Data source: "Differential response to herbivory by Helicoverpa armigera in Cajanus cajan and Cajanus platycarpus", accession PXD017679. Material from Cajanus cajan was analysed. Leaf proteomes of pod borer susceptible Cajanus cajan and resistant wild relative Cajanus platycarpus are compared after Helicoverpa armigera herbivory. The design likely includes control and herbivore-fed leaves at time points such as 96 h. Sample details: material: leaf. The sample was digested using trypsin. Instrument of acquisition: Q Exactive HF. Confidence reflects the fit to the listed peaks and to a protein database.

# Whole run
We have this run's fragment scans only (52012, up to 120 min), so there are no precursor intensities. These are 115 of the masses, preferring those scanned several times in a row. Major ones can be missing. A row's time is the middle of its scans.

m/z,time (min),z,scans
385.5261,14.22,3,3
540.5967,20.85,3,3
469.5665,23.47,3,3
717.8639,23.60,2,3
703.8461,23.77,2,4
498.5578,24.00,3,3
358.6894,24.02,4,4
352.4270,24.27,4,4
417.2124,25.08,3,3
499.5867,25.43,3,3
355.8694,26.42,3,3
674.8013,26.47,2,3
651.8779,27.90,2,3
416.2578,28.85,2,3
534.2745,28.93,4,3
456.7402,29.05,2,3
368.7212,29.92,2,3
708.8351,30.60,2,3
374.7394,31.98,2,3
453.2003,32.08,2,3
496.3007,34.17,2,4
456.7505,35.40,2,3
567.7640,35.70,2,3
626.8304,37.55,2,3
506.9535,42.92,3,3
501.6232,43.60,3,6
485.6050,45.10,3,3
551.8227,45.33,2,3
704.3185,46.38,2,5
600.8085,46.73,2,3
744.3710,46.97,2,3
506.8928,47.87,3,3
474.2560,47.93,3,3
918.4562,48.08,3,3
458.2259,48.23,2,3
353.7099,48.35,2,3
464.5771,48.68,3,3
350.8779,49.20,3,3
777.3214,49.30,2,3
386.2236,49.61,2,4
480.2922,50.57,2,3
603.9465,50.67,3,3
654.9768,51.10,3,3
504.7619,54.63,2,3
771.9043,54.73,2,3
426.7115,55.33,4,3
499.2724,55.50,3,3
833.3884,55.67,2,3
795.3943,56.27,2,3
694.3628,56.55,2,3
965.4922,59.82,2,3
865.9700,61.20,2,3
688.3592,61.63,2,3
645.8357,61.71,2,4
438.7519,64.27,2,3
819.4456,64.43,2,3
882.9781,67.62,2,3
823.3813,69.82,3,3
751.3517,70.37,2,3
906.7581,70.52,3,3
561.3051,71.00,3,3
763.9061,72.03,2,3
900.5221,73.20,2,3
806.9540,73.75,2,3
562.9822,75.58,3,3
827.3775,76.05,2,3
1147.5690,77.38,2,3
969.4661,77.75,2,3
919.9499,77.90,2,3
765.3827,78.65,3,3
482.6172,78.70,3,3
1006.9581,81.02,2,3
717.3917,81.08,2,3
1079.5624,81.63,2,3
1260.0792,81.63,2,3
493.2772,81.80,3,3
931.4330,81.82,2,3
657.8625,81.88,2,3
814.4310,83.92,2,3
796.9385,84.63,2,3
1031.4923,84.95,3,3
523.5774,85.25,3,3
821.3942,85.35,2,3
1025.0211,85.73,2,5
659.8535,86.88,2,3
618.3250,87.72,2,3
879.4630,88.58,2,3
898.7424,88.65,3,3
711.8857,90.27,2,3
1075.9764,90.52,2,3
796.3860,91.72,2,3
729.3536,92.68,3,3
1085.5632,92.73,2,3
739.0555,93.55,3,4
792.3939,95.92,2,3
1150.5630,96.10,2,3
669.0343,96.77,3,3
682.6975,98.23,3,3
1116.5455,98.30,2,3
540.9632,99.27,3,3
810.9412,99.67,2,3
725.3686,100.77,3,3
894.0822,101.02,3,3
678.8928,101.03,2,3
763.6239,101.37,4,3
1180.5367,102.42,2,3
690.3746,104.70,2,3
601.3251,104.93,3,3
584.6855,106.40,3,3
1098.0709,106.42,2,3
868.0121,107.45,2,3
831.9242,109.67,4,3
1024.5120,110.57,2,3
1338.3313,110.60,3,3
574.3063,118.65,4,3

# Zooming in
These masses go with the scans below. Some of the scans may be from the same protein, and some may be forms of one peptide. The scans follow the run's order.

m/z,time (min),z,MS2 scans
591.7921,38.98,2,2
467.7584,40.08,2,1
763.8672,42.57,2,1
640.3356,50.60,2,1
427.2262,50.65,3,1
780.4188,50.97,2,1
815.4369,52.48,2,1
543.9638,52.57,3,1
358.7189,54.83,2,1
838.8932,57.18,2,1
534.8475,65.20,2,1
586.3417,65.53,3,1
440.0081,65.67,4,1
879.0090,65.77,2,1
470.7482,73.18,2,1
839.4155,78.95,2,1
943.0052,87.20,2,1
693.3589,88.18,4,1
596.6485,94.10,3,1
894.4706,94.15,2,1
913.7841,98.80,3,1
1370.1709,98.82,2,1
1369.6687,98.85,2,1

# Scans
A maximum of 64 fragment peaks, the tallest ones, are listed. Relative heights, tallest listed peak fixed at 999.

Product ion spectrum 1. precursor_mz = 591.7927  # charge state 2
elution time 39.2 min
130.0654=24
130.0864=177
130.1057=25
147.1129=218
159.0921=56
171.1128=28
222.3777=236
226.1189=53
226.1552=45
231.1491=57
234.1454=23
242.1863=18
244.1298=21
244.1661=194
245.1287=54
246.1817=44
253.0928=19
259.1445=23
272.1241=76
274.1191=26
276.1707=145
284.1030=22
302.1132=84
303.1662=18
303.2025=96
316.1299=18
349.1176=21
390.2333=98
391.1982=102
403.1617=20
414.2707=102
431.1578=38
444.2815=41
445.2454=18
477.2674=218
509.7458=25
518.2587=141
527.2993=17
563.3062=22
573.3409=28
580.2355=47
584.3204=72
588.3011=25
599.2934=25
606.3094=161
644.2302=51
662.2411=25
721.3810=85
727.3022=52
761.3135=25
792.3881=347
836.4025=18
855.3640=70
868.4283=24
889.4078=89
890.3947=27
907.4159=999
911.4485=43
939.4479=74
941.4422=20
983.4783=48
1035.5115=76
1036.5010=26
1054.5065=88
Best match: FKDWESSGVK - near certain, 99%
Source protein: Fruit protein pKIWI502 family (KK1_007795, A0A151U738)
Peak identities:
130.0654=24 n/a
130.0864=177 y_1-NH3
130.1057=25 n/a
147.1129=218 y_1
159.0921=56 W immonium
171.1128=28 n/a
222.3777=236 n/a
226.1189=53 n/a
226.1552=45 n/a
231.1491=57 n/a
234.1454=23 n/a
242.1863=18 n/a
244.1298=21 KD internal
244.1661=194 n/a
245.1287=54 n/a
246.1817=44 y_2
253.0928=19 n/a
259.1445=23 b_2-NH3
272.1241=76 n/a
274.1191=26 DW-CO internal
276.1707=145 b_2
284.1030=22 n/a
302.1132=84 DW internal
303.1662=18 n/a
303.2025=96 y_3
316.1299=18 WE internal
349.1176=21 n/a
390.2333=98 y_4
391.1982=102 b_3
403.1617=20 WES internal
414.2707=102 n/a
431.1578=38 DWE internal
444.2815=41 n/a
445.2454=18 n/a
477.2674=218 y_5
509.7458=25 y_9-NH3^2+
518.2587=141 y_9^2+
527.2993=17 n/a
563.3062=22 n/a
573.3409=28 n/a
580.2355=47 n/a
584.3204=72 n/a
588.3011=25 y_6-H2O
599.2934=25 n/a
606.3094=161 y_6
644.2302=51 n/a
662.2411=25 n/a
721.3810=85 n/a
727.3022=52 n/a
761.3135=25 n/a
792.3881=347 y_7
836.4025=18 n/a
855.3640=70 n/a
868.4283=24 n/a
889.4078=89 y_8-H2O
890.3947=27 y_8-NH3
907.4159=999 y_8
911.4485=43 n/a
939.4479=74 n/a
941.4422=20 n/a
983.4783=48 n/a
1035.5115=76 y_9
1036.5010=26 n/a
1054.5065=88 n/a
Likely also present: KAFDHGPWPK, 2+, precursor 591.81. Ions: y_2 at 244.1661; y_4 at 527.2993; y_5 at 584.3204; b_5 at 599.2934; y_6 at 721.3810; y_7 at 836.4025; b_8 at 939.4479; y_8 at 983.4783; b_9 at 1036.5010; y_9 at 1054.5065

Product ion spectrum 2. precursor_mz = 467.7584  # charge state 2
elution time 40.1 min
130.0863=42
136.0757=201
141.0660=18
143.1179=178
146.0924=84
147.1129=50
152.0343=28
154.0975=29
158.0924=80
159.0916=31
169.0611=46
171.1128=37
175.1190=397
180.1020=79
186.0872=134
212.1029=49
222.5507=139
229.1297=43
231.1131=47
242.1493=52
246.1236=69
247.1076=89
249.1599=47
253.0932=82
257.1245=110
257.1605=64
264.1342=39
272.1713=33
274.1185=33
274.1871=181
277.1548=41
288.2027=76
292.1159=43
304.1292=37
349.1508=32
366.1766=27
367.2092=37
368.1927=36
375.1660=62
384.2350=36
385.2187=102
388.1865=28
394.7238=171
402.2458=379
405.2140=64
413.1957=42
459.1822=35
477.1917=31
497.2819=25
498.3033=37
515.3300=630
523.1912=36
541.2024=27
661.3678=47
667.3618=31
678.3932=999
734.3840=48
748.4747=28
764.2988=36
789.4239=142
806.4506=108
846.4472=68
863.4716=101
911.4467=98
Best match: AGQYLQVR - near certain, 99%
Source protein: Fruit protein pKIWI502 family (KK1_007795, A0A151U738)
Peak identities:
130.0863=42 n/a
136.0757=201 Y immonium
141.0660=18 n/a
143.1179=178 n/a
146.0924=84 n/a
147.1129=50 n/a
152.0343=28 n/a
154.0975=29 n/a
158.0924=80 y_1-NH3
159.0916=31 n/a
169.0611=46 n/a
171.1128=37 n/a
175.1190=397 y_1
180.1020=79 n/a
186.0872=134 GQ internal
212.1029=49 n/a
222.5507=139 n/a
229.1297=43 a_3
231.1131=47 n/a
242.1493=52 LQ internal
246.1236=69 n/a
247.1076=89 n/a
249.1599=47 YL-CO internal
253.0932=82 n/a
257.1245=110 b_3
257.1605=64 y_2-NH3
264.1342=39 n/a
272.1713=33 n/a
274.1185=33 n/a
274.1871=181 y_2
277.1548=41 YL internal
288.2027=76 n/a
292.1159=43 n/a
304.1292=37 n/a
349.1508=32 GQY internal
366.1766=27 n/a
367.2092=37 n/a
368.1927=36 n/a
375.1660=62 n/a
384.2350=36 y_3-H2O
385.2187=102 y_3-NH3
388.1865=28 n/a
394.7238=171 n/a
402.2458=379 y_3
405.2140=64 QYL internal
413.1957=42 n/a
459.1822=35 n/a
477.1917=31 n/a
497.2819=25 n/a
498.3033=37 y_4-NH3
515.3300=630 y_4
523.1912=36 n/a
541.2024=27 n/a
661.3678=47 y_5-NH3
667.3618=31 n/a
678.3932=999 y_5
734.3840=48 n/a
748.4747=28 n/a
764.2988=36 n/a
789.4239=142 y_6-NH3
806.4506=108 y_6
846.4472=68 y_7-NH3
863.4716=101 y_7
911.4467=98 n/a

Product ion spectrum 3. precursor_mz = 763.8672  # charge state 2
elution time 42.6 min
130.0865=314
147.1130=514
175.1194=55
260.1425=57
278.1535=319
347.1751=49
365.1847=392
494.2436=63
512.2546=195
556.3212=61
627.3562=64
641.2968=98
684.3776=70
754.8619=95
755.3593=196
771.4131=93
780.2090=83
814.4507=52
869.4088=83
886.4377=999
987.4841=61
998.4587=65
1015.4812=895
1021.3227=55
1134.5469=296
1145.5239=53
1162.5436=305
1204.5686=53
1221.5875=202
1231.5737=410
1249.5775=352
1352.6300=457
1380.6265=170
Best match: RLTGQAGSDEFSMK - near certain, 99%
Source protein: Far upstream element-binding protein 2 (KK1_009560, A0A151TTG5)
Peak identities:
130.0865=314 y_1-NH3
147.1130=514 y_1
175.1194=55 n/a
260.1425=57 y_2-H2O
278.1535=319 y_2
347.1751=49 y_3-H2O
365.1847=392 y_3
494.2436=63 y_4-H2O
512.2546=195 y_4
556.3212=61 b_5
627.3562=64 b_6
641.2968=98 y_5
684.3776=70 b_7
754.8619=95 precursor-H2O^2+
755.3593=196 precursor-NH3^2+
771.4131=93 b_8
780.2090=83 n/a
814.4507=52 n/a
869.4088=83 b_9-NH3
886.4377=999 b_9
987.4841=61 a_10
998.4587=65 b_10-NH3
1015.4812=895 b_10
1021.3227=55 n/a
1134.5469=296 n/a
1145.5239=53 b_11-NH3
1162.5436=305 b_11
1204.5686=53 n/a
1221.5875=202 a_12
1231.5737=410 b_12-H2O
1249.5775=352 b_12
1352.6300=457 y_13-H2O
1380.6265=170 b_13

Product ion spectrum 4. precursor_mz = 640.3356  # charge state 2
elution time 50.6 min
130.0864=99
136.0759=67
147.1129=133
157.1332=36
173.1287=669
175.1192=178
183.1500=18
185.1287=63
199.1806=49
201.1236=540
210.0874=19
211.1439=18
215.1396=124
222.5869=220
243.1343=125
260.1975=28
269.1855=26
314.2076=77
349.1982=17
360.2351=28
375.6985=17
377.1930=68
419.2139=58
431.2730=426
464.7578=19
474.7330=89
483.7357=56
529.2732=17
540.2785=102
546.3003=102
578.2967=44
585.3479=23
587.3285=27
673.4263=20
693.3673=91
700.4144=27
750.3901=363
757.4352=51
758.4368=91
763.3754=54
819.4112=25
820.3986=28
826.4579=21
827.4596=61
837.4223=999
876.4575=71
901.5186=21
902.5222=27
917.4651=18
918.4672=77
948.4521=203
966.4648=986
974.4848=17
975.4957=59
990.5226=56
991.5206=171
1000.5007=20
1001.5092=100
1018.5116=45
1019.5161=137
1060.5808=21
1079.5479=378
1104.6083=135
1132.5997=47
Best match: SLIESGFDAGKR - near certain, 99%
Source protein: Fruit protein pKIWI502 family (KK1_007795, A0A151U738)
Peak identities:
130.0864=99 n/a
136.0759=67 n/a
147.1129=133 n/a
157.1332=36 n/a
173.1287=669 a_2
175.1192=178 y_1
183.1500=18 n/a
185.1287=63 n/a
199.1806=49 n/a
201.1236=540 b_2
210.0874=19 n/a
211.1439=18 n/a
215.1396=124 IE-CO internal
222.5869=220 n/a
243.1343=125 IE internal
260.1975=28 n/a
269.1855=26 n/a
314.2076=77 b_3
349.1982=17 n/a
360.2351=28 y_3
375.6985=17 y_7^2+
377.1930=68 n/a
419.2139=58 y_8^2+
431.2730=426 y_4
464.7578=19 n/a
474.7330=89 y_9-H2O^2+
483.7357=56 y_9^2+
529.2732=17 y_5-NH3
540.2785=102 y_10^2+
546.3003=102 y_5
578.2967=44 n/a
585.3479=23 n/a
587.3285=27 n/a
673.4263=20 n/a
693.3673=91 y_6
700.4144=27 n/a
750.3901=363 y_7
757.4352=51 n/a
758.4368=91 n/a
763.3754=54 n/a
819.4112=25 y_8-H2O
820.3986=28 y_8-NH3
826.4579=21 n/a
827.4596=61 n/a
837.4223=999 y_8
876.4575=71 n/a
901.5186=21 n/a
902.5222=27 n/a
917.4651=18 n/a
918.4672=77 n/a
948.4521=203 y_9-H2O
966.4648=986 y_9
974.4848=17 n/a
975.4957=59 n/a
990.5226=56 n/a
991.5206=171 n/a
1000.5007=20 n/a
1001.5092=100 n/a
1018.5116=45 n/a
1019.5161=137 n/a
1060.5808=21 n/a
1079.5479=378 y_10
1104.6083=135 n/a
1132.5997=47 n/a

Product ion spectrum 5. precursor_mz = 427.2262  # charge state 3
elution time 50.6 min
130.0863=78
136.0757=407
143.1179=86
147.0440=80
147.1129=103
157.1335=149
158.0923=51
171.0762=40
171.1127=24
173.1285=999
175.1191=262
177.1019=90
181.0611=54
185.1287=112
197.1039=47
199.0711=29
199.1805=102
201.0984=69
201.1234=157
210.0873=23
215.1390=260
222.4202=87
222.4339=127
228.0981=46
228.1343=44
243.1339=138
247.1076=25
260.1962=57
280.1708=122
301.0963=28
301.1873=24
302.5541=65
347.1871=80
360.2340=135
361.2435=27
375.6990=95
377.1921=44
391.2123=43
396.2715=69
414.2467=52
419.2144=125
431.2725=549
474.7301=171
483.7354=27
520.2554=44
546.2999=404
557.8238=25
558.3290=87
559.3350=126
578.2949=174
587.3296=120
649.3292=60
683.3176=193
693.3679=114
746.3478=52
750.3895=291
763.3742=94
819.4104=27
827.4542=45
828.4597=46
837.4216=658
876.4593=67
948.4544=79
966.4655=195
The same neutral mass as scan 4, at another charge and at about the same time. Shared peaks include scan 4's y_5, y_6, y_7, y_7^2+, y_8, y_8^2+, y_9 and y_9^2+.
Best match: SLIESGFDAGKR - near certain, 99%
Source protein: Fruit protein pKIWI502 family (KK1_007795, A0A151U738)
Peak identities:
130.0863=78 n/a
136.0757=407 n/a
143.1179=86 n/a
147.0440=80 n/a
147.1129=103 n/a
157.1335=149 n/a
158.0923=51 y_1-NH3
171.0762=40 n/a
171.1127=24 n/a
173.1285=999 a_2
175.1191=262 y_1
177.1019=90 n/a
181.0611=54 n/a
185.1287=112 n/a
197.1039=47 n/a
199.0711=29 n/a
199.1805=102 n/a
201.0984=69 n/a
201.1234=157 b_2
210.0873=23 n/a
215.1390=260 IE-CO internal
222.4202=87 n/a
222.4339=127 n/a
228.0981=46 n/a
228.1343=44 n/a
243.1339=138 IE internal
247.1076=25 n/a
260.1962=57 n/a
280.1708=122 n/a
301.0963=28 n/a
301.1873=24 n/a
302.5541=65 n/a
347.1871=80 y_6^2+
360.2340=135 y_3
361.2435=27 n/a
375.6990=95 y_7^2+
377.1921=44 n/a
391.2123=43 n/a
396.2715=69 n/a
414.2467=52 y_4-NH3
419.2144=125 y_8^2+
431.2725=549 y_4
474.7301=171 y_9-H2O^2+
483.7354=27 y_9^2+
520.2554=44 n/a
546.2999=404 y_5
557.8238=25 n/a
558.3290=87 n/a
559.3350=126 n/a
578.2949=174 n/a
587.3296=120 n/a
649.3292=60 n/a
683.3176=193 n/a
693.3679=114 y_6
746.3478=52 n/a
750.3895=291 y_7
763.3742=94 n/a
819.4104=27 y_8-H2O
827.4542=45 n/a
828.4597=46 n/a
837.4216=658 y_8
876.4593=67 n/a
948.4544=79 y_9-H2O
966.4655=195 y_9

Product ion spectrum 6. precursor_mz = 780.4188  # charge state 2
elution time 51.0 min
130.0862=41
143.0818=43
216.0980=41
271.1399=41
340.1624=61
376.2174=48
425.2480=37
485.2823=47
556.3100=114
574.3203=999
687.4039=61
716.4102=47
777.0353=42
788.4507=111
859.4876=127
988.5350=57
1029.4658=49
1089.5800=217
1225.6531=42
Best match: AAQSLTEATIPTTQK - near certain, 99%
Source protein: poly(A)-specific ribonuclease (KK1_006576, A0A151U3P4)
Peak identities:
130.0862=41 y_1-NH3
143.0818=43 b_2
216.0980=41 QS internal
271.1399=41 b_3
340.1624=61 b_4-H2O
376.2174=48 y_3
425.2480=37 n/a
485.2823=47 n/a
556.3100=114 y_5-H2O
574.3203=999 y_5
687.4039=61 y_6
716.4102=47 n/a
777.0353=42 n/a
788.4507=111 y_7
859.4876=127 y_8
988.5350=57 y_9
1029.4658=49 n/a
1089.5800=217 y_10
1225.6531=42 n/a

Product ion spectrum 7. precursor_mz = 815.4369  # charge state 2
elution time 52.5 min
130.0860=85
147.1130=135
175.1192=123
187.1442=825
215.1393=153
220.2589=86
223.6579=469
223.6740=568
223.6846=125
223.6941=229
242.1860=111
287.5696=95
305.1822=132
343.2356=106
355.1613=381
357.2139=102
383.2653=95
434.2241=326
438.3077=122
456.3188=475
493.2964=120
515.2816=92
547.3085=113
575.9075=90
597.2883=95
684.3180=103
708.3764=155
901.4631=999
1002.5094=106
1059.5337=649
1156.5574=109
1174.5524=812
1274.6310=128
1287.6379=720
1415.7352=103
Best match: TLKIDGTPEQIESAK - near certain, 99%
Source protein: Far upstream element-binding protein 2 (KK1_009560, A0A151TTG5)
Peak identities:
130.0860=85 y_1-NH3
147.1130=135 y_1
175.1192=123 n/a
187.1442=825 a_2
215.1393=153 b_2
220.2589=86 n/a
223.6579=469 n/a
223.6740=568 n/a
223.6846=125 n/a
223.6941=229 n/a
242.1860=111 LK internal
287.5696=95 n/a
305.1822=132 y_3
343.2356=106 b_3
355.1613=381 PEQ internal
357.2139=102 KID internal
383.2653=95 n/a
434.2241=326 y_4
438.3077=122 b_4-H2O
456.3188=475 b_4
493.2964=120 n/a
515.2816=92 n/a
547.3085=113 y_5
575.9075=90 n/a
597.2883=95 PEQIE internal
684.3180=103 PEQIES internal
708.3764=155 y_13^2+
901.4631=999 y_8
1002.5094=106 y_9
1059.5337=649 y_10
1156.5574=109 y_11-H2O
1174.5524=812 y_11
1274.6310=128 n/a
1287.6379=720 y_12
1415.7352=103 y_13

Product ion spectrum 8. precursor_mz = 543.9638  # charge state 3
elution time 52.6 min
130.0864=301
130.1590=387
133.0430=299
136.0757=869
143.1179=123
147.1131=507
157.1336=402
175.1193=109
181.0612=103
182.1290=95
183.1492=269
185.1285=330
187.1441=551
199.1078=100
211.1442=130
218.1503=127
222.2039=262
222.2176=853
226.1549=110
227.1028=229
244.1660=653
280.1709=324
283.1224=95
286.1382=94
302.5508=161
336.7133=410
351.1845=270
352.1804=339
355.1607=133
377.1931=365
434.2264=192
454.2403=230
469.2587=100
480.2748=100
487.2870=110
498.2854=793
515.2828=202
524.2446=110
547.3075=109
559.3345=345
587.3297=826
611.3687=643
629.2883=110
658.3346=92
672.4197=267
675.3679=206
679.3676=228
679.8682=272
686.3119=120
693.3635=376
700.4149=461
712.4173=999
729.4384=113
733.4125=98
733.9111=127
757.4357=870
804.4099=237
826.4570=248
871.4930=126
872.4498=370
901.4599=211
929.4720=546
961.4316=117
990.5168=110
Same neutral mass as scan 7, in a different charge state and at about the same time. Recurring here: scan 7's y_1, y_4, y_5 and y_8.
Best match: TLKIDGTPEQIESAK - near certain, 99%
Source protein: Far upstream element-binding protein 2 (KK1_009560, A0A151TTG5)
Peak identities:
130.0864=301 y_1-NH3
130.1590=387 n/a
133.0430=299 n/a
136.0757=869 n/a
143.1179=123 n/a
147.1131=507 y_1
157.1336=402 n/a
175.1193=109 n/a
181.0612=103 n/a
182.1290=95 n/a
183.1492=269 n/a
185.1285=330 n/a
187.1441=551 a_2
199.1078=100 n/a
211.1442=130 n/a
218.1503=127 y_2
222.2039=262 n/a
222.2176=853 n/a
226.1549=110 n/a
227.1028=229 n/a
244.1660=653 n/a
280.1709=324 n/a
283.1224=95 n/a
286.1382=94 n/a
302.5508=161 n/a
336.7133=410 n/a
351.1845=270 n/a
352.1804=339 n/a
355.1607=133 n/a
377.1931=365 n/a
434.2264=192 y_4
454.2403=230 n/a
469.2587=100 b_9-H2O^2+
480.2748=100 n/a
487.2870=110 n/a
498.2854=793 n/a
515.2828=202 n/a
524.2446=110 n/a
547.3075=109 y_5
559.3345=345 n/a
587.3297=826 n/a
611.3687=643 n/a
629.2883=110 n/a
658.3346=92 y_6-NH3
672.4197=267 n/a
675.3679=206 y_6
679.3676=228 n/a
679.8682=272 n/a
686.3119=120 n/a
693.3635=376 n/a
700.4149=461 n/a
712.4173=999 n/a
729.4384=113 n/a
733.4125=98 n/a
733.9111=127 n/a
757.4357=870 n/a
804.4099=237 y_7
826.4570=248 b_8
871.4930=126 n/a
872.4498=370 n/a
901.4599=211 y_8
929.4720=546 n/a
961.4316=117 n/a
990.5168=110 n/a

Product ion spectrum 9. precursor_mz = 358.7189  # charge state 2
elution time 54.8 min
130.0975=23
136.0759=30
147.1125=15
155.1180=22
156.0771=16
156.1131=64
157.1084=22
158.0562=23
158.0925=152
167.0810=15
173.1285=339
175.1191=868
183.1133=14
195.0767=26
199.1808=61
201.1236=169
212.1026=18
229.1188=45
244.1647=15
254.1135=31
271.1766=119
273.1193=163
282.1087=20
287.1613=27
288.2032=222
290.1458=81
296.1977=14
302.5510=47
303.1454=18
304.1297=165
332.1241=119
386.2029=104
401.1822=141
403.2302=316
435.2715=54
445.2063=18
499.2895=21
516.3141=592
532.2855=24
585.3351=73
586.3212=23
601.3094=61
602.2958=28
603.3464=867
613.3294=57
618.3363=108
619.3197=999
Best match: unassigned

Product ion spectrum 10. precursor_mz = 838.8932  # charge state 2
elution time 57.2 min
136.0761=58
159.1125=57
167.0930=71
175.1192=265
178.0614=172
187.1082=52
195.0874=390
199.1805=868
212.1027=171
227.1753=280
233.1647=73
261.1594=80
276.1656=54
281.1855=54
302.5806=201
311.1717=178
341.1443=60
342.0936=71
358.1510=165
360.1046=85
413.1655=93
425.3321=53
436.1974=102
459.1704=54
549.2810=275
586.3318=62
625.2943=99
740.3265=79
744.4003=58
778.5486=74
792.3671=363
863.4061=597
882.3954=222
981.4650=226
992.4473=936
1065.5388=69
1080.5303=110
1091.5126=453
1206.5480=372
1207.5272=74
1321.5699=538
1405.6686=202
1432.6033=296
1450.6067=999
Best match: IIEDDVEANELC[Carbamidomethyl]TR - near certain, 99%
Source protein: SLH domain-containing protein (KK1_029539, A0A151S1W4)
Peak identities:
136.0761=58 n/a
159.1125=57 n/a
167.0930=71 n/a
175.1192=265 y_1
178.0614=172 n/a
187.1082=52 n/a
195.0874=390 n/a
199.1805=868 a_2
212.1027=171 n/a
227.1753=280 b_2
233.1647=73 n/a
261.1594=80 n/a
276.1656=54 y_2
281.1855=54 n/a
302.5806=201 n/a
311.1717=178 n/a
341.1443=60 n/a
342.0936=71 EDD-H2O internal
358.1510=165 n/a
360.1046=85 EDD internal
413.1655=93 n/a
425.3321=53 n/a
436.1974=102 y_3
459.1704=54 EDDV internal
549.2810=275 y_4
586.3318=62 n/a
625.2943=99 n/a
740.3265=79 n/a
744.4003=58 n/a
778.5486=74 n/a
792.3671=363 y_6
863.4061=597 y_7
882.3954=222 n/a
981.4650=226 n/a
992.4473=936 y_8
1065.5388=69 n/a
1080.5303=110 n/a
1091.5126=453 y_9
1206.5480=372 y_10
1207.5272=74 n/a
1321.5699=538 y_11
1405.6686=202 n/a
1432.6033=296 y_12-H2O
1450.6067=999 y_12

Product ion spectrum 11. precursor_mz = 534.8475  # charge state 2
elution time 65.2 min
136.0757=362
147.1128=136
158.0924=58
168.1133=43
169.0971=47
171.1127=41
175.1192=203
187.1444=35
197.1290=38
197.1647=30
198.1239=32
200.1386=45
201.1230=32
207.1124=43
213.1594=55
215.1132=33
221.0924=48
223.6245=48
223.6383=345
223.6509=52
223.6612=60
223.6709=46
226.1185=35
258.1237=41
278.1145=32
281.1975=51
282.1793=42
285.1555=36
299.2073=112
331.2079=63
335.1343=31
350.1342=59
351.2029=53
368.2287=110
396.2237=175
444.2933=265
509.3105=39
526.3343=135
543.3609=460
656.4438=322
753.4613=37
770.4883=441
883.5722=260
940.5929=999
Best match: KGLNLVLVGR - near certain, 99%
Source protein: Estradiol 17-beta-dehydrogenase 12 (KK1_019929, A0A151U8X8)
Peak identities:
136.0757=362 n/a
147.1128=136 n/a
158.0924=58 y_1-NH3
168.1133=43 b_2-H2O
169.0971=47 b_2-NH3
171.1127=41 GL internal
175.1192=203 y_1
187.1444=35 n/a
197.1290=38 n/a
197.1647=30 n/a
198.1239=32 n/a
200.1386=45 n/a
201.1230=32 n/a
207.1124=43 n/a
213.1594=55 LV internal
215.1132=33 y_2-NH3
221.0924=48 n/a
223.6245=48 n/a
223.6383=345 n/a
223.6509=52 n/a
223.6612=60 n/a
223.6709=46 n/a
226.1185=35 n/a
258.1237=41 n/a
278.1145=32 n/a
281.1975=51 b_3-H2O
282.1793=42 b_3-NH3
285.1555=36 GLN internal
299.2073=112 b_3
331.2079=63 y_3
335.1343=31 n/a
350.1342=59 n/a
351.2029=53 n/a
368.2287=110 n/a
396.2237=175 b_4-NH3
444.2933=265 y_4
509.3105=39 b_5-NH3
526.3343=135 b_5
543.3609=460 y_5
656.4438=322 y_6
753.4613=37 y_7-NH3
770.4883=441 y_7
883.5722=260 y_8
940.5929=999 y_9

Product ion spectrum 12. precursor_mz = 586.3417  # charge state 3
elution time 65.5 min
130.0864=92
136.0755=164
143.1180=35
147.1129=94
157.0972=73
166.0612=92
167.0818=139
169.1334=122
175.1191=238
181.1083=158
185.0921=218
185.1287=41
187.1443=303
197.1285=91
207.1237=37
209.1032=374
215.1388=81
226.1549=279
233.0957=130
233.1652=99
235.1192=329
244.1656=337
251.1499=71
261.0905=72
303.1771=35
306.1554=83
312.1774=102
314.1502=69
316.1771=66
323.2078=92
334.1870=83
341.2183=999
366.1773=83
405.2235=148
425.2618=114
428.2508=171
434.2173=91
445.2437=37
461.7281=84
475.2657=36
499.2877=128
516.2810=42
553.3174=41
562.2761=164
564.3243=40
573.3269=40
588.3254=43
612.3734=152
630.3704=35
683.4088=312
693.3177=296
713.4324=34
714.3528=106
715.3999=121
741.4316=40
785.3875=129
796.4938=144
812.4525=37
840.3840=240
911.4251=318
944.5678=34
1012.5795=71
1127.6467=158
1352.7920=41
Best match: VPHAPKPSFLAIASPPK - near certain, 99%
Source protein: Fruit protein pKIWI502 family (KK1_007795, A0A151U738)
Peak identities:
130.0864=92 y_1-NH3
136.0755=164 n/a
143.1180=35 n/a
147.1129=94 y_1
157.0972=73 n/a
166.0612=92 n/a
167.0818=139 n/a
169.1334=122 a_2
175.1191=238 n/a
181.1083=158 n/a
185.0921=218 n/a
185.1287=41 n/a
187.1443=303 n/a
197.1285=91 b_2
207.1237=37 n/a
209.1032=374 n/a
215.1388=81 n/a
226.1549=279 y_2-H2O
233.0957=130 n/a
233.1652=99 n/a
235.1192=329 n/a
244.1656=337 y_2
251.1499=71 n/a
261.0905=72 n/a
303.1771=35 n/a
306.1554=83 PHA internal
312.1774=102 n/a
314.1502=69 n/a
316.1771=66 b_3-H2O
323.2078=92 y_3-H2O
334.1870=83 b_3
341.2183=999 y_3
366.1773=83 n/a
405.2235=148 b_4
425.2618=114 n/a
428.2508=171 y_4
434.2173=91 n/a
445.2437=37 PSFL internal
461.7281=84 n/a
475.2657=36 n/a
499.2877=128 y_5
516.2810=42 PSFLA internal
553.3174=41 y_16^3+
562.2761=164 n/a
564.3243=40 y_11^2+
573.3269=40 b_11^2+
588.3254=43 n/a
612.3734=152 y_6
630.3704=35 b_6
683.4088=312 y_7
693.3177=296 n/a
713.4324=34 n/a
714.3528=106 n/a
715.3999=121 n/a
741.4316=40 n/a
785.3875=129 n/a
796.4938=144 y_8
812.4525=37 n/a
840.3840=240 n/a
911.4251=318 n/a
944.5678=34 n/a
1012.5795=71 y_10-H2O
1127.6467=158 y_11
1352.7920=41 y_13

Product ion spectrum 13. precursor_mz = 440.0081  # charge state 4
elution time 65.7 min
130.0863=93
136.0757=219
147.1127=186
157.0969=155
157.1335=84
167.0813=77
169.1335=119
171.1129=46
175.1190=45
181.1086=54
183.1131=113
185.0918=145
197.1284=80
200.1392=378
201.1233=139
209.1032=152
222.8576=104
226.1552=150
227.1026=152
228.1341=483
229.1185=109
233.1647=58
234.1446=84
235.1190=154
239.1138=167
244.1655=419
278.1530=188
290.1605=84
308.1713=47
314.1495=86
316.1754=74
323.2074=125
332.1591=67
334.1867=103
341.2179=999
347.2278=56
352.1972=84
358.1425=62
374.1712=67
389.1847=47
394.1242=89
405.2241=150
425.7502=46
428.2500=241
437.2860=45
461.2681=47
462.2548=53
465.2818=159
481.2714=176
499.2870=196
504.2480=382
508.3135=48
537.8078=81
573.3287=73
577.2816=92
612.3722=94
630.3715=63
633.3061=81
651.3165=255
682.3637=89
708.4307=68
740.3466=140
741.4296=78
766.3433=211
Same neutral mass as scan 12, in a different charge state and at about the same time. Shared peaks include scan 12's b_6, b_11^2+, y_1, y_2, y_3, y_4, y_5 and y_6.
Best match: VPHAPKPSFLAIASPPK - near certain, 99%
Source protein: Fruit protein pKIWI502 family (KK1_007795, A0A151U738)
Peak identities:
130.0863=93 y_1-NH3
136.0757=219 n/a
147.1127=186 y_1
157.0969=155 n/a
157.1335=84 n/a
167.0813=77 n/a
169.1335=119 a_2
171.1129=46 y_3^2+
175.1190=45 n/a
181.1086=54 n/a
183.1131=113 n/a
185.0918=145 n/a
197.1284=80 b_2
200.1392=378 n/a
201.1233=139 n/a
209.1032=152 n/a
222.8576=104 n/a
226.1552=150 y_2-H2O
227.1026=152 n/a
228.1341=483 n/a
229.1185=109 n/a
233.1647=58 n/a
234.1446=84 n/a
235.1190=154 n/a
239.1138=167 n/a
244.1655=419 y_2
278.1530=188 n/a
290.1605=84 n/a
308.1713=47 n/a
314.1495=86 PSF-H2O internal
316.1754=74 b_3-H2O
323.2074=125 y_3-H2O
332.1591=67 PSF internal
334.1867=103 b_3
341.2179=999 y_3
347.2278=56 n/a
352.1972=84 n/a
358.1425=62 n/a
374.1712=67 n/a
389.1847=47 n/a
394.1242=89 n/a
405.2241=150 b_4
425.7502=46 n/a
428.2500=241 y_4
437.2860=45 n/a
461.2681=47 n/a
462.2548=53 n/a
465.2818=159 n/a
481.2714=176 n/a
499.2870=196 y_5
504.2480=382 n/a
508.3135=48 n/a
537.8078=81 b_10^2+
573.3287=73 b_11^2+
577.2816=92 n/a
612.3722=94 y_6
630.3715=63 b_6
633.3061=81 n/a
651.3165=255 n/a
682.3637=89 n/a
708.4307=68 n/a
740.3466=140 n/a
741.4296=78 n/a
766.3433=211 n/a

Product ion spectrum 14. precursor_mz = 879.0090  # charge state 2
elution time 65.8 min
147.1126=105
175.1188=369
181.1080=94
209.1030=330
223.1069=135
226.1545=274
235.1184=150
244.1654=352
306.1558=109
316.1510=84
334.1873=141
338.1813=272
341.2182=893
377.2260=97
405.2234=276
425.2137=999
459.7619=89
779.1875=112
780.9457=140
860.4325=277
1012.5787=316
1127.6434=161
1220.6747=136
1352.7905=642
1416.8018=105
The same neutral mass as scan 13, in a different charge state and at about the same time. The peaks in common include that scan's b_3, b_4, y_1, y_2 and y_3.
Best match: VPHAPKPSFLAIASPPK - very likely, 90%
Source protein: Fruit protein pKIWI502 family (KK1_007795, A0A151U738)
Peak identities:
147.1126=105 y_1
175.1188=369 n/a
181.1080=94 HA-CO internal
209.1030=330 HA internal
223.1069=135 n/a
226.1545=274 y_2-H2O
235.1184=150 PH internal
244.1654=352 y_2
306.1558=109 PHA internal
316.1510=84 n/a
334.1873=141 b_3
338.1813=272 n/a
341.2182=893 y_3
377.2260=97 a_4
405.2234=276 b_4
425.2137=999 n/a
459.7619=89 n/a
779.1875=112 n/a
780.9457=140 y_15^2+
860.4325=277 n/a
1012.5787=316 y_10-H2O
1127.6434=161 y_11
1220.6747=136 n/a
1352.7905=642 y_13
1416.8018=105 b_14

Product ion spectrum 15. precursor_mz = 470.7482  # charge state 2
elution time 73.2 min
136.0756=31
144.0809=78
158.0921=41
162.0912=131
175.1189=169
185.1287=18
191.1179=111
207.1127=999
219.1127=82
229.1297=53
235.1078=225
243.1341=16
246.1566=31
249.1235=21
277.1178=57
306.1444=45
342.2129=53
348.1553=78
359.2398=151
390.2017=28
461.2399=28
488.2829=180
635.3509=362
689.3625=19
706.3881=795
Best match: SFAFELAR - near certain, 99%
Source protein: Estradiol 17-beta-dehydrogenase 12 (KK1_019929, A0A151U8X8)
Peak identities:
136.0756=31 n/a
144.0809=78 n/a
158.0921=41 y_1-NH3
162.0912=131 n/a
175.1189=169 y_1
185.1287=18 LA internal
191.1179=111 FA-CO internal
207.1127=999 a_2
219.1127=82 FA internal
229.1297=53 y_2-NH3
235.1078=225 b_2
243.1341=16 EL internal
246.1566=31 y_2
249.1235=21 FE-CO internal
277.1178=57 FE internal
306.1444=45 b_3
342.2129=53 y_3-NH3
348.1553=78 AFE internal
359.2398=151 y_3
390.2017=28 FEL internal
461.2399=28 AFEL internal
488.2829=180 y_4
635.3509=362 y_5
689.3625=19 y_6-NH3
706.3881=795 y_6

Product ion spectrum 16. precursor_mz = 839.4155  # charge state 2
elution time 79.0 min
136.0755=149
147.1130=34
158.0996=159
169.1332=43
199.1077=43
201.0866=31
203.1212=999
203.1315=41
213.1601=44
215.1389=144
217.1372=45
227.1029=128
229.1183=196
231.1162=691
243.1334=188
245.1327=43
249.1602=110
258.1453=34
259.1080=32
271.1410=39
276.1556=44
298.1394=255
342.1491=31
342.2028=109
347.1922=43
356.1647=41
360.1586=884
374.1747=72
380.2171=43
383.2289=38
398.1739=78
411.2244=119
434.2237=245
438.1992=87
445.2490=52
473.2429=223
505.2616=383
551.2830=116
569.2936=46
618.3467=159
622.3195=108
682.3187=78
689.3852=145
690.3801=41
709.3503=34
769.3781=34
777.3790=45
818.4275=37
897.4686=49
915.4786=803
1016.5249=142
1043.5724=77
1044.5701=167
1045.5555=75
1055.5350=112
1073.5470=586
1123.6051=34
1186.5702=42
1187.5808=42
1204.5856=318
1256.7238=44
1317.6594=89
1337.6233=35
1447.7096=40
Best match: MVELMGTPEAIASAEK selected as M+1 - near certain, 99%
Source protein: Far upstream element-binding protein 2 (KK1_009560, A0A151TTG5)
Peak identities:
136.0755=149 n/a
147.1130=34 y_1
158.0996=159 n/a
169.1332=43 n/a
199.1077=43 TP internal
201.0866=31 EA internal
203.1212=999 a_2
203.1315=41 n/a
213.1601=44 n/a
215.1389=144 EL-CO internal
217.1372=45 LM-CO internal
227.1029=128 PE internal
229.1183=196 VE internal
231.1162=691 b_2
243.1334=188 EL internal
245.1327=43 LM internal
249.1602=110 n/a
258.1453=34 y_2-H2O
259.1080=32 n/a
271.1410=39 n/a
276.1556=44 y_2
298.1394=255 PEA internal
342.1491=31 b_3-H2O
342.2028=109 VEL internal
347.1922=43 y_3
356.1647=41 ELM-H2O internal
360.1586=884 b_3
374.1747=72 ELM internal
380.2171=43 n/a
383.2289=38 n/a
398.1739=78 n/a
411.2244=119 PEAI internal
434.2237=245 y_4
438.1992=87 n/a
445.2490=52 a_4
473.2429=223 b_4
505.2616=383 y_5
551.2830=116 n/a
569.2936=46 PEAIAS internal
618.3467=159 y_6
622.3195=108 n/a
682.3187=78 n/a
689.3852=145 y_7
690.3801=41 n/a
709.3503=34 n/a
769.3781=34 n/a
777.3790=45 n/a
818.4275=37 y_8
897.4686=49 y_9-H2O
915.4786=803 y_9
1016.5249=142 y_10
1043.5724=77 n/a
1044.5701=167 n/a
1045.5555=75 n/a
1055.5350=112 y_11-H2O
1073.5470=586 y_11
1123.6051=34 n/a
1186.5702=42 y_12-H2O
1187.5808=42 y_12-H2O iso1
1204.5856=318 y_12
1256.7238=44 n/a
1317.6594=89 n/a
1337.6233=35 n/a
1447.7096=40 n/a

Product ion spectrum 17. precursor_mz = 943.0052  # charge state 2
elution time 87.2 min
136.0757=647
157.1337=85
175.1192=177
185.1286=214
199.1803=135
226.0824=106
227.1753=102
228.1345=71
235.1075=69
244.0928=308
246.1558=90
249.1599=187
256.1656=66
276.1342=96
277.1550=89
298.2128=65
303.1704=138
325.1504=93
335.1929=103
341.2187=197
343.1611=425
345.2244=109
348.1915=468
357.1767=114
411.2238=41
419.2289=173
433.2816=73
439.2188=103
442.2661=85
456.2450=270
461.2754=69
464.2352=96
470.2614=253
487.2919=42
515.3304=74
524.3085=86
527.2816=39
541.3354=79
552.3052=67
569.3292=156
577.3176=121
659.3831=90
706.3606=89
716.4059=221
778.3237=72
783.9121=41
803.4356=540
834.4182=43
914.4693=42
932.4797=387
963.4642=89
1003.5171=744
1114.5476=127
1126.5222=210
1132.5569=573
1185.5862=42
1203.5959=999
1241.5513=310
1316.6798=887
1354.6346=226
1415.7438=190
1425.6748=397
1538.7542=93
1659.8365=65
Best match: LINEVLAEAESGGSGIVAR - near certain, 99%
Source protein: Far upstream element-binding protein 2 (KK1_009560, A0A151TTG5)
Peak identities:
136.0757=647 n/a
157.1337=85 n/a
175.1192=177 y_1
185.1286=214 n/a
199.1803=135 a_2
226.0824=106 NE-H2O internal
227.1753=102 b_2
228.1345=71 IN internal
235.1075=69 n/a
244.0928=308 NE internal
246.1558=90 y_2
249.1599=187 n/a
256.1656=66 n/a
276.1342=96 n/a
277.1550=89 n/a
298.2128=65 n/a
303.1704=138 n/a
325.1504=93 NEV-H2O internal
335.1929=103 n/a
341.2187=197 b_3
343.1611=425 NEV internal
345.2244=109 y_3
348.1915=468 n/a
357.1767=114 INE internal
411.2238=41 n/a
419.2289=173 n/a
433.2816=73 n/a
439.2188=103 n/a
442.2661=85 a_4
456.2450=270 INEV internal
461.2754=69 n/a
464.2352=96 n/a
470.2614=253 b_4
487.2919=42 n/a
515.3304=74 y_5
524.3085=86 n/a
527.2816=39 n/a
541.3354=79 a_5
552.3052=67 b_5-NH3
569.3292=156 b_5
577.3176=121 n/a
659.3831=90 y_7
706.3606=89 n/a
716.4059=221 y_8
778.3237=72 n/a
783.9121=41 n/a
803.4356=540 y_9
834.4182=43 n/a
914.4693=42 y_10-H2O
932.4797=387 y_10
963.4642=89 n/a
1003.5171=744 y_11
1114.5476=127 y_12-H2O
1126.5222=210 n/a
1132.5569=573 y_12
1185.5862=42 y_13-H2O
1203.5959=999 y_13
1241.5513=310 n/a
1316.6798=887 y_14
1354.6346=226 n/a
1415.7438=190 y_15
1425.6748=397 n/a
1538.7542=93 n/a
1659.8365=65 n/a
Likely also present: LAYIALDYEQELETSK, 2+, precursor 943.47. Ions: b_2 at 185.1286; y_3 at 335.1929; b_3 at 348.1915; b_4 at 461.2754; y_4 at 464.2352; y_5 at 577.3176; y_6 at 706.3606; y_7 at 834.4182; y_8 at 963.4642; y_9 at 1126.5222; y_10 at 1241.5513; y_11 at 1354.6346; y_12 at 1425.6748; y_13 at 1538.7542

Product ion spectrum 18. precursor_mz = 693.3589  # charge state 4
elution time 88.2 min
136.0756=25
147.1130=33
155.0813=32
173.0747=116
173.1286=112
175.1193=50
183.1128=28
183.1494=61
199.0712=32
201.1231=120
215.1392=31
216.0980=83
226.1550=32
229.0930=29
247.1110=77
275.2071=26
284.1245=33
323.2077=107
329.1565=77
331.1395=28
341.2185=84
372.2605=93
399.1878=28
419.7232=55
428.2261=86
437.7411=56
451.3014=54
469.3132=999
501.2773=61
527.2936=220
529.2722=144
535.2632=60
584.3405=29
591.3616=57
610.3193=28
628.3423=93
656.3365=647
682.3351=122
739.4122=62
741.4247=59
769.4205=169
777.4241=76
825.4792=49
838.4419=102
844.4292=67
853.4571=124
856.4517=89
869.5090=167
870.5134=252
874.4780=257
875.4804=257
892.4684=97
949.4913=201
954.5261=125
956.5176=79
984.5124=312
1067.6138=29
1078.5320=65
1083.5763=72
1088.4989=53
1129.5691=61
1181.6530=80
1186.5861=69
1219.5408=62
Best match: RGDVVELSQVMGNGFNIEQIDPPKK - near certain, 99%
Source protein: Fruit protein pKIWI502 family (KK1_007795, A0A151U738)
Peak identities:
136.0756=25 n/a
147.1130=33 y_1
155.0813=32 n/a
173.0747=116 n/a
173.1286=112 LS-CO internal
175.1193=50 n/a
183.1128=28 LS-H2O internal
183.1494=61 n/a
199.0712=32 n/a
201.1231=120 LS internal
215.1392=31 n/a
216.0980=83 SQ internal
226.1550=32 PK internal
229.0930=29 GNG internal
247.1110=77 n/a
275.2071=26 y_2
284.1245=33 n/a
323.2077=107 PPK internal
329.1565=77 b_3
331.1395=28 n/a
341.2185=84 n/a
372.2605=93 y_3
399.1878=28 n/a
419.7232=55 b_8-H2O^2+
428.2261=86 b_4
437.7411=56 n/a
451.3014=54 y_4-H2O
469.3132=999 y_4
501.2773=61 n/a
527.2936=220 b_5
529.2722=144 n/a
535.2632=60 n/a
584.3405=29 y_5
591.3616=57 n/a
610.3193=28 n/a
628.3423=93 a_6
656.3365=647 b_6
682.3351=122 n/a
739.4122=62 n/a
741.4247=59 a_7
769.4205=169 b_7
777.4241=76 n/a
825.4792=49 y_7
838.4419=102 b_8-H2O
844.4292=67 y_15^2+
853.4571=124 n/a
856.4517=89 b_8
869.5090=167 n/a
870.5134=252 n/a
874.4780=257 n/a
875.4804=257 n/a
892.4684=97 n/a
949.4913=201 n/a
954.5261=125 y_8
956.5176=79 a_9
984.5124=312 b_9
1067.6138=29 y_9
1078.5320=65 n/a
1083.5763=72 b_10
1088.4989=53 n/a
1129.5691=61 n/a
1181.6530=80 y_10
1186.5861=69 n/a
1219.5408=62 n/a

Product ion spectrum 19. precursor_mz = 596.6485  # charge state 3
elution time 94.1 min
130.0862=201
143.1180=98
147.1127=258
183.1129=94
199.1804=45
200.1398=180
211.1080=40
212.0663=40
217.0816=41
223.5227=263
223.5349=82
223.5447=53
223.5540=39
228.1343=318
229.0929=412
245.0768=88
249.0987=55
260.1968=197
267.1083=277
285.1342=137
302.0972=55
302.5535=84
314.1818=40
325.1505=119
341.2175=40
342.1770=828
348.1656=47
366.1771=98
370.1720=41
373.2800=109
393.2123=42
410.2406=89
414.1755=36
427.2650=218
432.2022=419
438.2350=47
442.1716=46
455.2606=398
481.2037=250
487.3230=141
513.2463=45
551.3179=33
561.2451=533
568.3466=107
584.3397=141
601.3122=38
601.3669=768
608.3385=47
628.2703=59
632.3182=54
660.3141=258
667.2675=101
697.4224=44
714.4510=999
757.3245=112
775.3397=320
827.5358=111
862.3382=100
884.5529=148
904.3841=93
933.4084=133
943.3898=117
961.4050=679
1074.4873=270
Best match: FFHEVDEGLLNNLIK - near certain, 99%
Source protein: Estradiol 17-beta-dehydrogenase 12 (KK1_019929, A0A151U8X8)
Peak identities:
130.0862=201 y_1-NH3
143.1180=98 n/a
147.1127=258 y_1
183.1129=94 n/a
199.1804=45 n/a
200.1398=180 LN-CO internal
211.1080=40 n/a
212.0663=40 n/a
217.0816=41 DE-CO internal
223.5227=263 n/a
223.5349=82 n/a
223.5447=53 n/a
223.5540=39 n/a
228.1343=318 LN internal
229.0929=412 NN internal
245.0768=88 DE internal
249.0987=55 HE-H2O internal
260.1968=197 y_2
267.1083=277 HE internal
285.1342=137 FH internal
302.0972=55 DEG internal
302.5535=84 n/a
314.1818=40 n/a
325.1505=119 n/a
341.2175=40 LLN internal
342.1770=828 LNN internal
348.1656=47 HEV-H2O internal
366.1771=98 HEV internal
370.1720=41 n/a
373.2800=109 y_3
393.2123=42 n/a
410.2406=89 n/a
414.1755=36 FHE internal
427.2650=218 n/a
432.2022=419 b_3
438.2350=47 n/a
442.1716=46 n/a
455.2606=398 LLNN internal
481.2037=250 b_8^2+
487.3230=141 y_4
513.2463=45 FHEV internal
551.3179=33 n/a
561.2451=533 b_4
568.3466=107 n/a
584.3397=141 y_5-NH3
601.3122=38 n/a
601.3669=768 y_5
608.3385=47 n/a
628.2703=59 n/a
632.3182=54 a_5
660.3141=258 b_5
667.2675=101 n/a
697.4224=44 y_6-NH3
714.4510=999 y_6
757.3245=112 b_6-H2O
775.3397=320 b_6
827.5358=111 y_7
862.3382=100 n/a
884.5529=148 y_8
904.3841=93 b_7
933.4084=133 a_8
943.3898=117 b_8-H2O
961.4050=679 b_8
1074.4873=270 b_9

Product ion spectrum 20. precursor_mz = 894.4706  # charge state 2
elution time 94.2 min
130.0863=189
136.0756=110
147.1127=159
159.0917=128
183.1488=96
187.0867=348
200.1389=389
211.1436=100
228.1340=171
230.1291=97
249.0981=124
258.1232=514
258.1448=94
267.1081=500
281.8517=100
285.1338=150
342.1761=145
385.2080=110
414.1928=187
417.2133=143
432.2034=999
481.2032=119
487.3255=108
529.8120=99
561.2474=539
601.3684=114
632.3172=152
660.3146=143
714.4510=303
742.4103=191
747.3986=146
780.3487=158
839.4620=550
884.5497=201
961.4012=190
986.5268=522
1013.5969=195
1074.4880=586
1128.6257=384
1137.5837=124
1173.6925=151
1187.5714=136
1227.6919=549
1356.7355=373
Same neutral mass as scan 19, at another charge and at about the same time. Recurring here: scan 19's b_8, b_8^2+, b_9, y_1, y_4, y_5, y_6 and y_8.
Best match: FFHEVDEGLLNNLIK - near certain, 99%
Source protein: Estradiol 17-beta-dehydrogenase 12 (KK1_019929, A0A151U8X8)
Peak identities:
130.0863=189 y_1-NH3
136.0756=110 n/a
147.1127=159 y_1
159.0917=128 n/a
183.1488=96 n/a
187.0867=348 n/a
200.1389=389 LN-CO internal
211.1436=100 n/a
228.1340=171 LN internal
230.1291=97 n/a
249.0981=124 HE-H2O internal
258.1232=514 n/a
258.1448=94 n/a
267.1081=500 HE internal
281.8517=100 n/a
285.1338=150 FH internal
342.1761=145 LNN internal
385.2080=110 n/a
414.1928=187 b_3-H2O
417.2133=143 n/a
432.2034=999 b_3
481.2032=119 b_8^2+
487.3255=108 y_4
529.8120=99 n/a
561.2474=539 b_4
601.3684=114 y_5
632.3172=152 a_5
660.3146=143 b_5
714.4510=303 y_6
742.4103=191 n/a
747.3986=146 y_13^2+
780.3487=158 n/a
839.4620=550 n/a
884.5497=201 y_8
961.4012=190 b_8
986.5268=522 n/a
1013.5969=195 y_9
1074.4880=586 b_9
1128.6257=384 y_10
1137.5837=124 n/a
1173.6925=151 n/a
1187.5714=136 b_10
1227.6919=549 y_11
1356.7355=373 y_12

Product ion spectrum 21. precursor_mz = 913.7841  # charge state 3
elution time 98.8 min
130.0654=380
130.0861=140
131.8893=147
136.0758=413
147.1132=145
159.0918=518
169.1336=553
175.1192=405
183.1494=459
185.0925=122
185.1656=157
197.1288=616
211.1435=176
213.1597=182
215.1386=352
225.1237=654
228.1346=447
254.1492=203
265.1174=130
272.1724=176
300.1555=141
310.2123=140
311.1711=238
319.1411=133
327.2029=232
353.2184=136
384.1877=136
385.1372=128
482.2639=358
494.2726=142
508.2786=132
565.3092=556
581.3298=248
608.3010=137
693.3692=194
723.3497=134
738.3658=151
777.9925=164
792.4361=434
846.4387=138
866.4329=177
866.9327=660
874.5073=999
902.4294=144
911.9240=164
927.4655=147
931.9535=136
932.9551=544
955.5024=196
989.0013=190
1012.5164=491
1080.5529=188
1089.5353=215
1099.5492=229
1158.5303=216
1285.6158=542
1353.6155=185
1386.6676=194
Best match: IVPVLSEPDESWTGESGYVQAAFTR selected as M+1 - near certain, 99%
Source protein: Fruit protein pKIWI502 family (KK1_007795, A0A151U738)
Peak identities:
130.0654=380 n/a
130.0861=140 n/a
131.8893=147 n/a
136.0758=413 Y immonium
147.1132=145 n/a
159.0918=518 W immonium
169.1336=553 n/a
175.1192=405 y_1
183.1494=459 n/a
185.0925=122 n/a
185.1656=157 a_2
197.1288=616 n/a
211.1435=176 n/a
213.1597=182 b_2
215.1386=352 n/a
225.1237=654 n/a
228.1346=447 n/a
254.1492=203 n/a
265.1174=130 n/a
272.1724=176 n/a
300.1555=141 n/a
310.2123=140 b_3
311.1711=238 n/a
319.1411=133 n/a
327.2029=232 n/a
353.2184=136 n/a
384.1877=136 n/a
385.1372=128 n/a
482.2639=358 n/a
494.2726=142 y_4
508.2786=132 n/a
565.3092=556 y_5
581.3298=248 n/a
608.3010=137 n/a
693.3692=194 y_6
723.3497=134 n/a
738.3658=151 n/a
777.9925=164 n/a
792.4361=434 y_7
846.4387=138 n/a
866.4329=177 n/a
866.9327=660 n/a
874.5073=999 n/a
902.4294=144 n/a
911.9240=164 n/a
927.4655=147 n/a
931.9535=136 n/a
932.9551=544 n/a
955.5024=196 y_8
989.0013=190 n/a
1012.5164=491 y_9
1080.5529=188 n/a
1089.5353=215 n/a
1099.5492=229 y_10
1158.5303=216 n/a
1285.6158=542 y_12
1353.6155=185 n/a
1386.6676=194 y_13

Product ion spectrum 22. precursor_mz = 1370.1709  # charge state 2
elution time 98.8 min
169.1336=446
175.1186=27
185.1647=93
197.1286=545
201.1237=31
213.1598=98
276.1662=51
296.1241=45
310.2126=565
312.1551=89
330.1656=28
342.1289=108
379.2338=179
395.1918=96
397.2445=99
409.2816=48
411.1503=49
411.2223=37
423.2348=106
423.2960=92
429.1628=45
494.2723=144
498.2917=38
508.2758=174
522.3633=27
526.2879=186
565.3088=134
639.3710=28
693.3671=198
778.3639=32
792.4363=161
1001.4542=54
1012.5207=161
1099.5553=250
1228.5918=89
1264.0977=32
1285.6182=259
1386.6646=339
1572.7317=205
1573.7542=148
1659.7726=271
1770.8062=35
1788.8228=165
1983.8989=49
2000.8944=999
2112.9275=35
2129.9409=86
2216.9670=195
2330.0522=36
Best match: IVPVLSEPDESWTGESGYVQAAFTR selected as M+1 - near certain, 99%
Source protein: Fruit protein pKIWI502 family (KK1_007795, A0A151U738)
Peak identities:
169.1336=446 VP-CO internal
175.1186=27 y_1
185.1647=93 a_2
197.1286=545 VP internal
201.1237=31 LS internal
213.1598=98 b_2
276.1662=51 y_2
296.1241=45 n/a
310.2126=565 b_3
312.1551=89 LSE-H2O internal
330.1656=28 LSE internal
342.1289=108 EPD internal
379.2338=179 n/a
395.1918=96 n/a
397.2445=99 PVLS internal
409.2816=48 b_4
411.1503=49 n/a
411.2223=37 n/a
423.2348=106 y_3
423.2960=92 n/a
429.1628=45 SEPD internal
494.2723=144 y_4
498.2917=38 n/a
508.2758=174 n/a
522.3633=27 b_5
526.2879=186 PVLSE internal
565.3088=134 y_5
639.3710=28 n/a
693.3671=198 y_6
778.3639=32 y_14-NH3^2+
792.4363=161 y_7
1001.4542=54 n/a
1012.5207=161 y_9
1099.5553=250 y_10
1228.5918=89 y_11
1264.0977=32 n/a
1285.6182=259 y_12
1386.6646=339 y_13
1572.7317=205 y_14
1573.7542=148 n/a
1659.7726=271 y_15
1770.8062=35 y_16-H2O
1788.8228=165 y_16
1983.8989=49 n/a
2000.8944=999 y_18
2112.9275=35 y_19-NH3
2129.9409=86 y_19
2216.9670=195 y_20
2330.0522=36 y_21

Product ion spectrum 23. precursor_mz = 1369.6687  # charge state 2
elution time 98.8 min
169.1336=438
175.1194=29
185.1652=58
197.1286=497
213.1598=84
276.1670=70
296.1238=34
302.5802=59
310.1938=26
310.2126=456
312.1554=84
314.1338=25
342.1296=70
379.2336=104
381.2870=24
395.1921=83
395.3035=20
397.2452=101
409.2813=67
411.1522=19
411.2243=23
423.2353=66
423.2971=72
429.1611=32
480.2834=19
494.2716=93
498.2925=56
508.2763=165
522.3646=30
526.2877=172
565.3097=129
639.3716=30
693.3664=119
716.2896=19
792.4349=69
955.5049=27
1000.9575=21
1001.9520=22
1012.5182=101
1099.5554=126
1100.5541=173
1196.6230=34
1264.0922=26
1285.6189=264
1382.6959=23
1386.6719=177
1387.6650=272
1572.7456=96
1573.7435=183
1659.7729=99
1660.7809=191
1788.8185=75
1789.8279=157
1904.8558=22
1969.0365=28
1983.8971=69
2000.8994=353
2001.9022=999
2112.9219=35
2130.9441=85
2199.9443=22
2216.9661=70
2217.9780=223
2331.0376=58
Best match: IVPVLSEPDESWTGESGYVQAAFTR - near certain, 99%
Source protein: Fruit protein pKIWI502 family (KK1_007795, A0A151U738)
Peak identities:
169.1336=438 n/a
175.1194=29 y_1
185.1652=58 a_2
197.1286=497 n/a
213.1598=84 b_2
276.1670=70 y_2
296.1238=34 SEP-H2O internal
302.5802=59 n/a
310.1938=26 n/a
310.2126=456 b_3
312.1554=84 n/a
314.1338=25 SEP internal
342.1296=70 EPD internal
379.2336=104 n/a
381.2870=24 a_4
395.1921=83 n/a
395.3035=20 n/a
397.2452=101 PVLS internal
409.2813=67 b_4
411.1522=19 n/a
411.2243=23 n/a
423.2353=66 y_3
423.2971=72 n/a
429.1611=32 SEPD internal
480.2834=19 n/a
494.2716=93 y_4
498.2925=56 n/a
508.2763=165 n/a
522.3646=30 b_5
526.2877=172 PVLSE internal
565.3097=129 y_5
639.3716=30 n/a
693.3664=119 y_6
716.2896=19 PDESWT internal
792.4349=69 y_7
955.5049=27 y_8
1000.9575=21 y_18^2+
1001.9520=22 n/a
1012.5182=101 y_9
1099.5554=126 y_10
1100.5541=173 y_10 iso1
1196.6230=34 n/a
1264.0922=26 n/a
1285.6189=264 y_12
1382.6959=23 n/a
1386.6719=177 y_13
1387.6650=272 y_13 iso1
1572.7456=96 y_14
1573.7435=183 n/a
1659.7729=99 y_15
1660.7809=191 y_15 iso1
1788.8185=75 y_16
1789.8279=157 y_16 iso1
1904.8558=22 n/a
1969.0365=28 n/a
1983.8971=69 n/a
2000.8994=353 y_18
2001.9022=999 n/a
2112.9219=35 y_19-NH3
2130.9441=85 n/a
2199.9443=22 y_20-NH3
2216.9661=70 y_20
2217.9780=223 n/a
2331.0376=58 n/a

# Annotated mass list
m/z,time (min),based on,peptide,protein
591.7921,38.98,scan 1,FKDWESSGVK,Fruit protein pKIWI502 family (A0A151U738)
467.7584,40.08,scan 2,AGQYLQVR,Fruit protein pKIWI502 family (A0A151U738)
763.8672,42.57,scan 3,RLTGQAGSDEFSMK,Far upstream element-binding protein 2 (A0A151TTG5)
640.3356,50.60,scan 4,SLIESGFDAGKR,Fruit protein pKIWI502 family (A0A151U738)
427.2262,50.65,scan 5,SLIESGFDAGKR,Fruit protein pKIWI502 family (A0A151U738)
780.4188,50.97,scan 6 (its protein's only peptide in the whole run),AAQSLTEATIPTTQK,poly(A)-specific ribonuclease (A0A151U3P4) (rests on one peptide)
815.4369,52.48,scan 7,TLKIDGTPEQIESAK,Far upstream element-binding protein 2 (A0A151TTG5)
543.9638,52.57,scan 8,TLKIDGTPEQIESAK,Far upstream element-binding protein 2 (A0A151TTG5)
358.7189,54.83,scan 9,unknown,-
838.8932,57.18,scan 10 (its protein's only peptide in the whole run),IIEDDVEANELC[Carbamidomethyl]TR,SLH domain-containing protein (A0A151S1W4) (rests on one peptide)
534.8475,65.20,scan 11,KGLNLVLVGR,Estradiol 17-beta-dehydrogenase 12 (A0A151U8X8)
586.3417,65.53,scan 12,VPHAPKPSFLAIASPPK,Fruit protein pKIWI502 family (A0A151U738)
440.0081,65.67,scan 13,VPHAPKPSFLAIASPPK,Fruit protein pKIWI502 family (A0A151U738)
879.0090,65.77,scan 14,VPHAPKPSFLAIASPPK,Fruit protein pKIWI502 family (A0A151U738)
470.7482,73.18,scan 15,SFAFELAR,Estradiol 17-beta-dehydrogenase 12 (A0A151U8X8)
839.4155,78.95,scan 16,MVELMGTPEAIASAEK selected as M+1,Far upstream element-binding protein 2 (A0A151TTG5)
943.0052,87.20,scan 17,LINEVLAEAESGGSGIVAR,Far upstream element-binding protein 2 (A0A151TTG5)
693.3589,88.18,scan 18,RGDVVELSQVMGNGFNIEQIDPPKK,Fruit protein pKIWI502 family (A0A151U738)
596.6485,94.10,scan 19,FFHEVDEGLLNNLIK,Estradiol 17-beta-dehydrogenase 12 (A0A151U8X8)
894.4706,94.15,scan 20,FFHEVDEGLLNNLIK,Estradiol 17-beta-dehydrogenase 12 (A0A151U8X8)
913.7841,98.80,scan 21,IVPVLSEPDESWTGESGYVQAAFTR selected as M+1,Fruit protein pKIWI502 family (A0A151U738)
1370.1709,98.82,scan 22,IVPVLSEPDESWTGESGYVQAAFTR selected as M+1,Fruit protein pKIWI502 family (A0A151U738)
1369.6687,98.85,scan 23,IVPVLSEPDESWTGESGYVQAAFTR,Fruit protein pKIWI502 family (A0A151U738)

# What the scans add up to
- Scans 1, 2, 4, 5, 12, 13, 14, 18, 21, 22 and 23: 6 peptides of Fruit protein pKIWI502 family (KK1_007795, A0A151U738). These scans cover residues 91-115, 143-167, 185-196 and 217-251 of its 293 residues.
- Scans 3, 7, 8, 16 and 17: 4 peptides of Far upstream element-binding protein 2 (KK1_009560, A0A151TTG5). These scans cover residues 85-133 and 178-192 of its 556 residues.
- Scans 11, 15, 19 and 20: 3 peptides of Estradiol 17-beta-dehydrogenase 12 (KK1_019929, A0A151U8X8). These scans cover residues 68-85 and 149-163 of its 320 residues.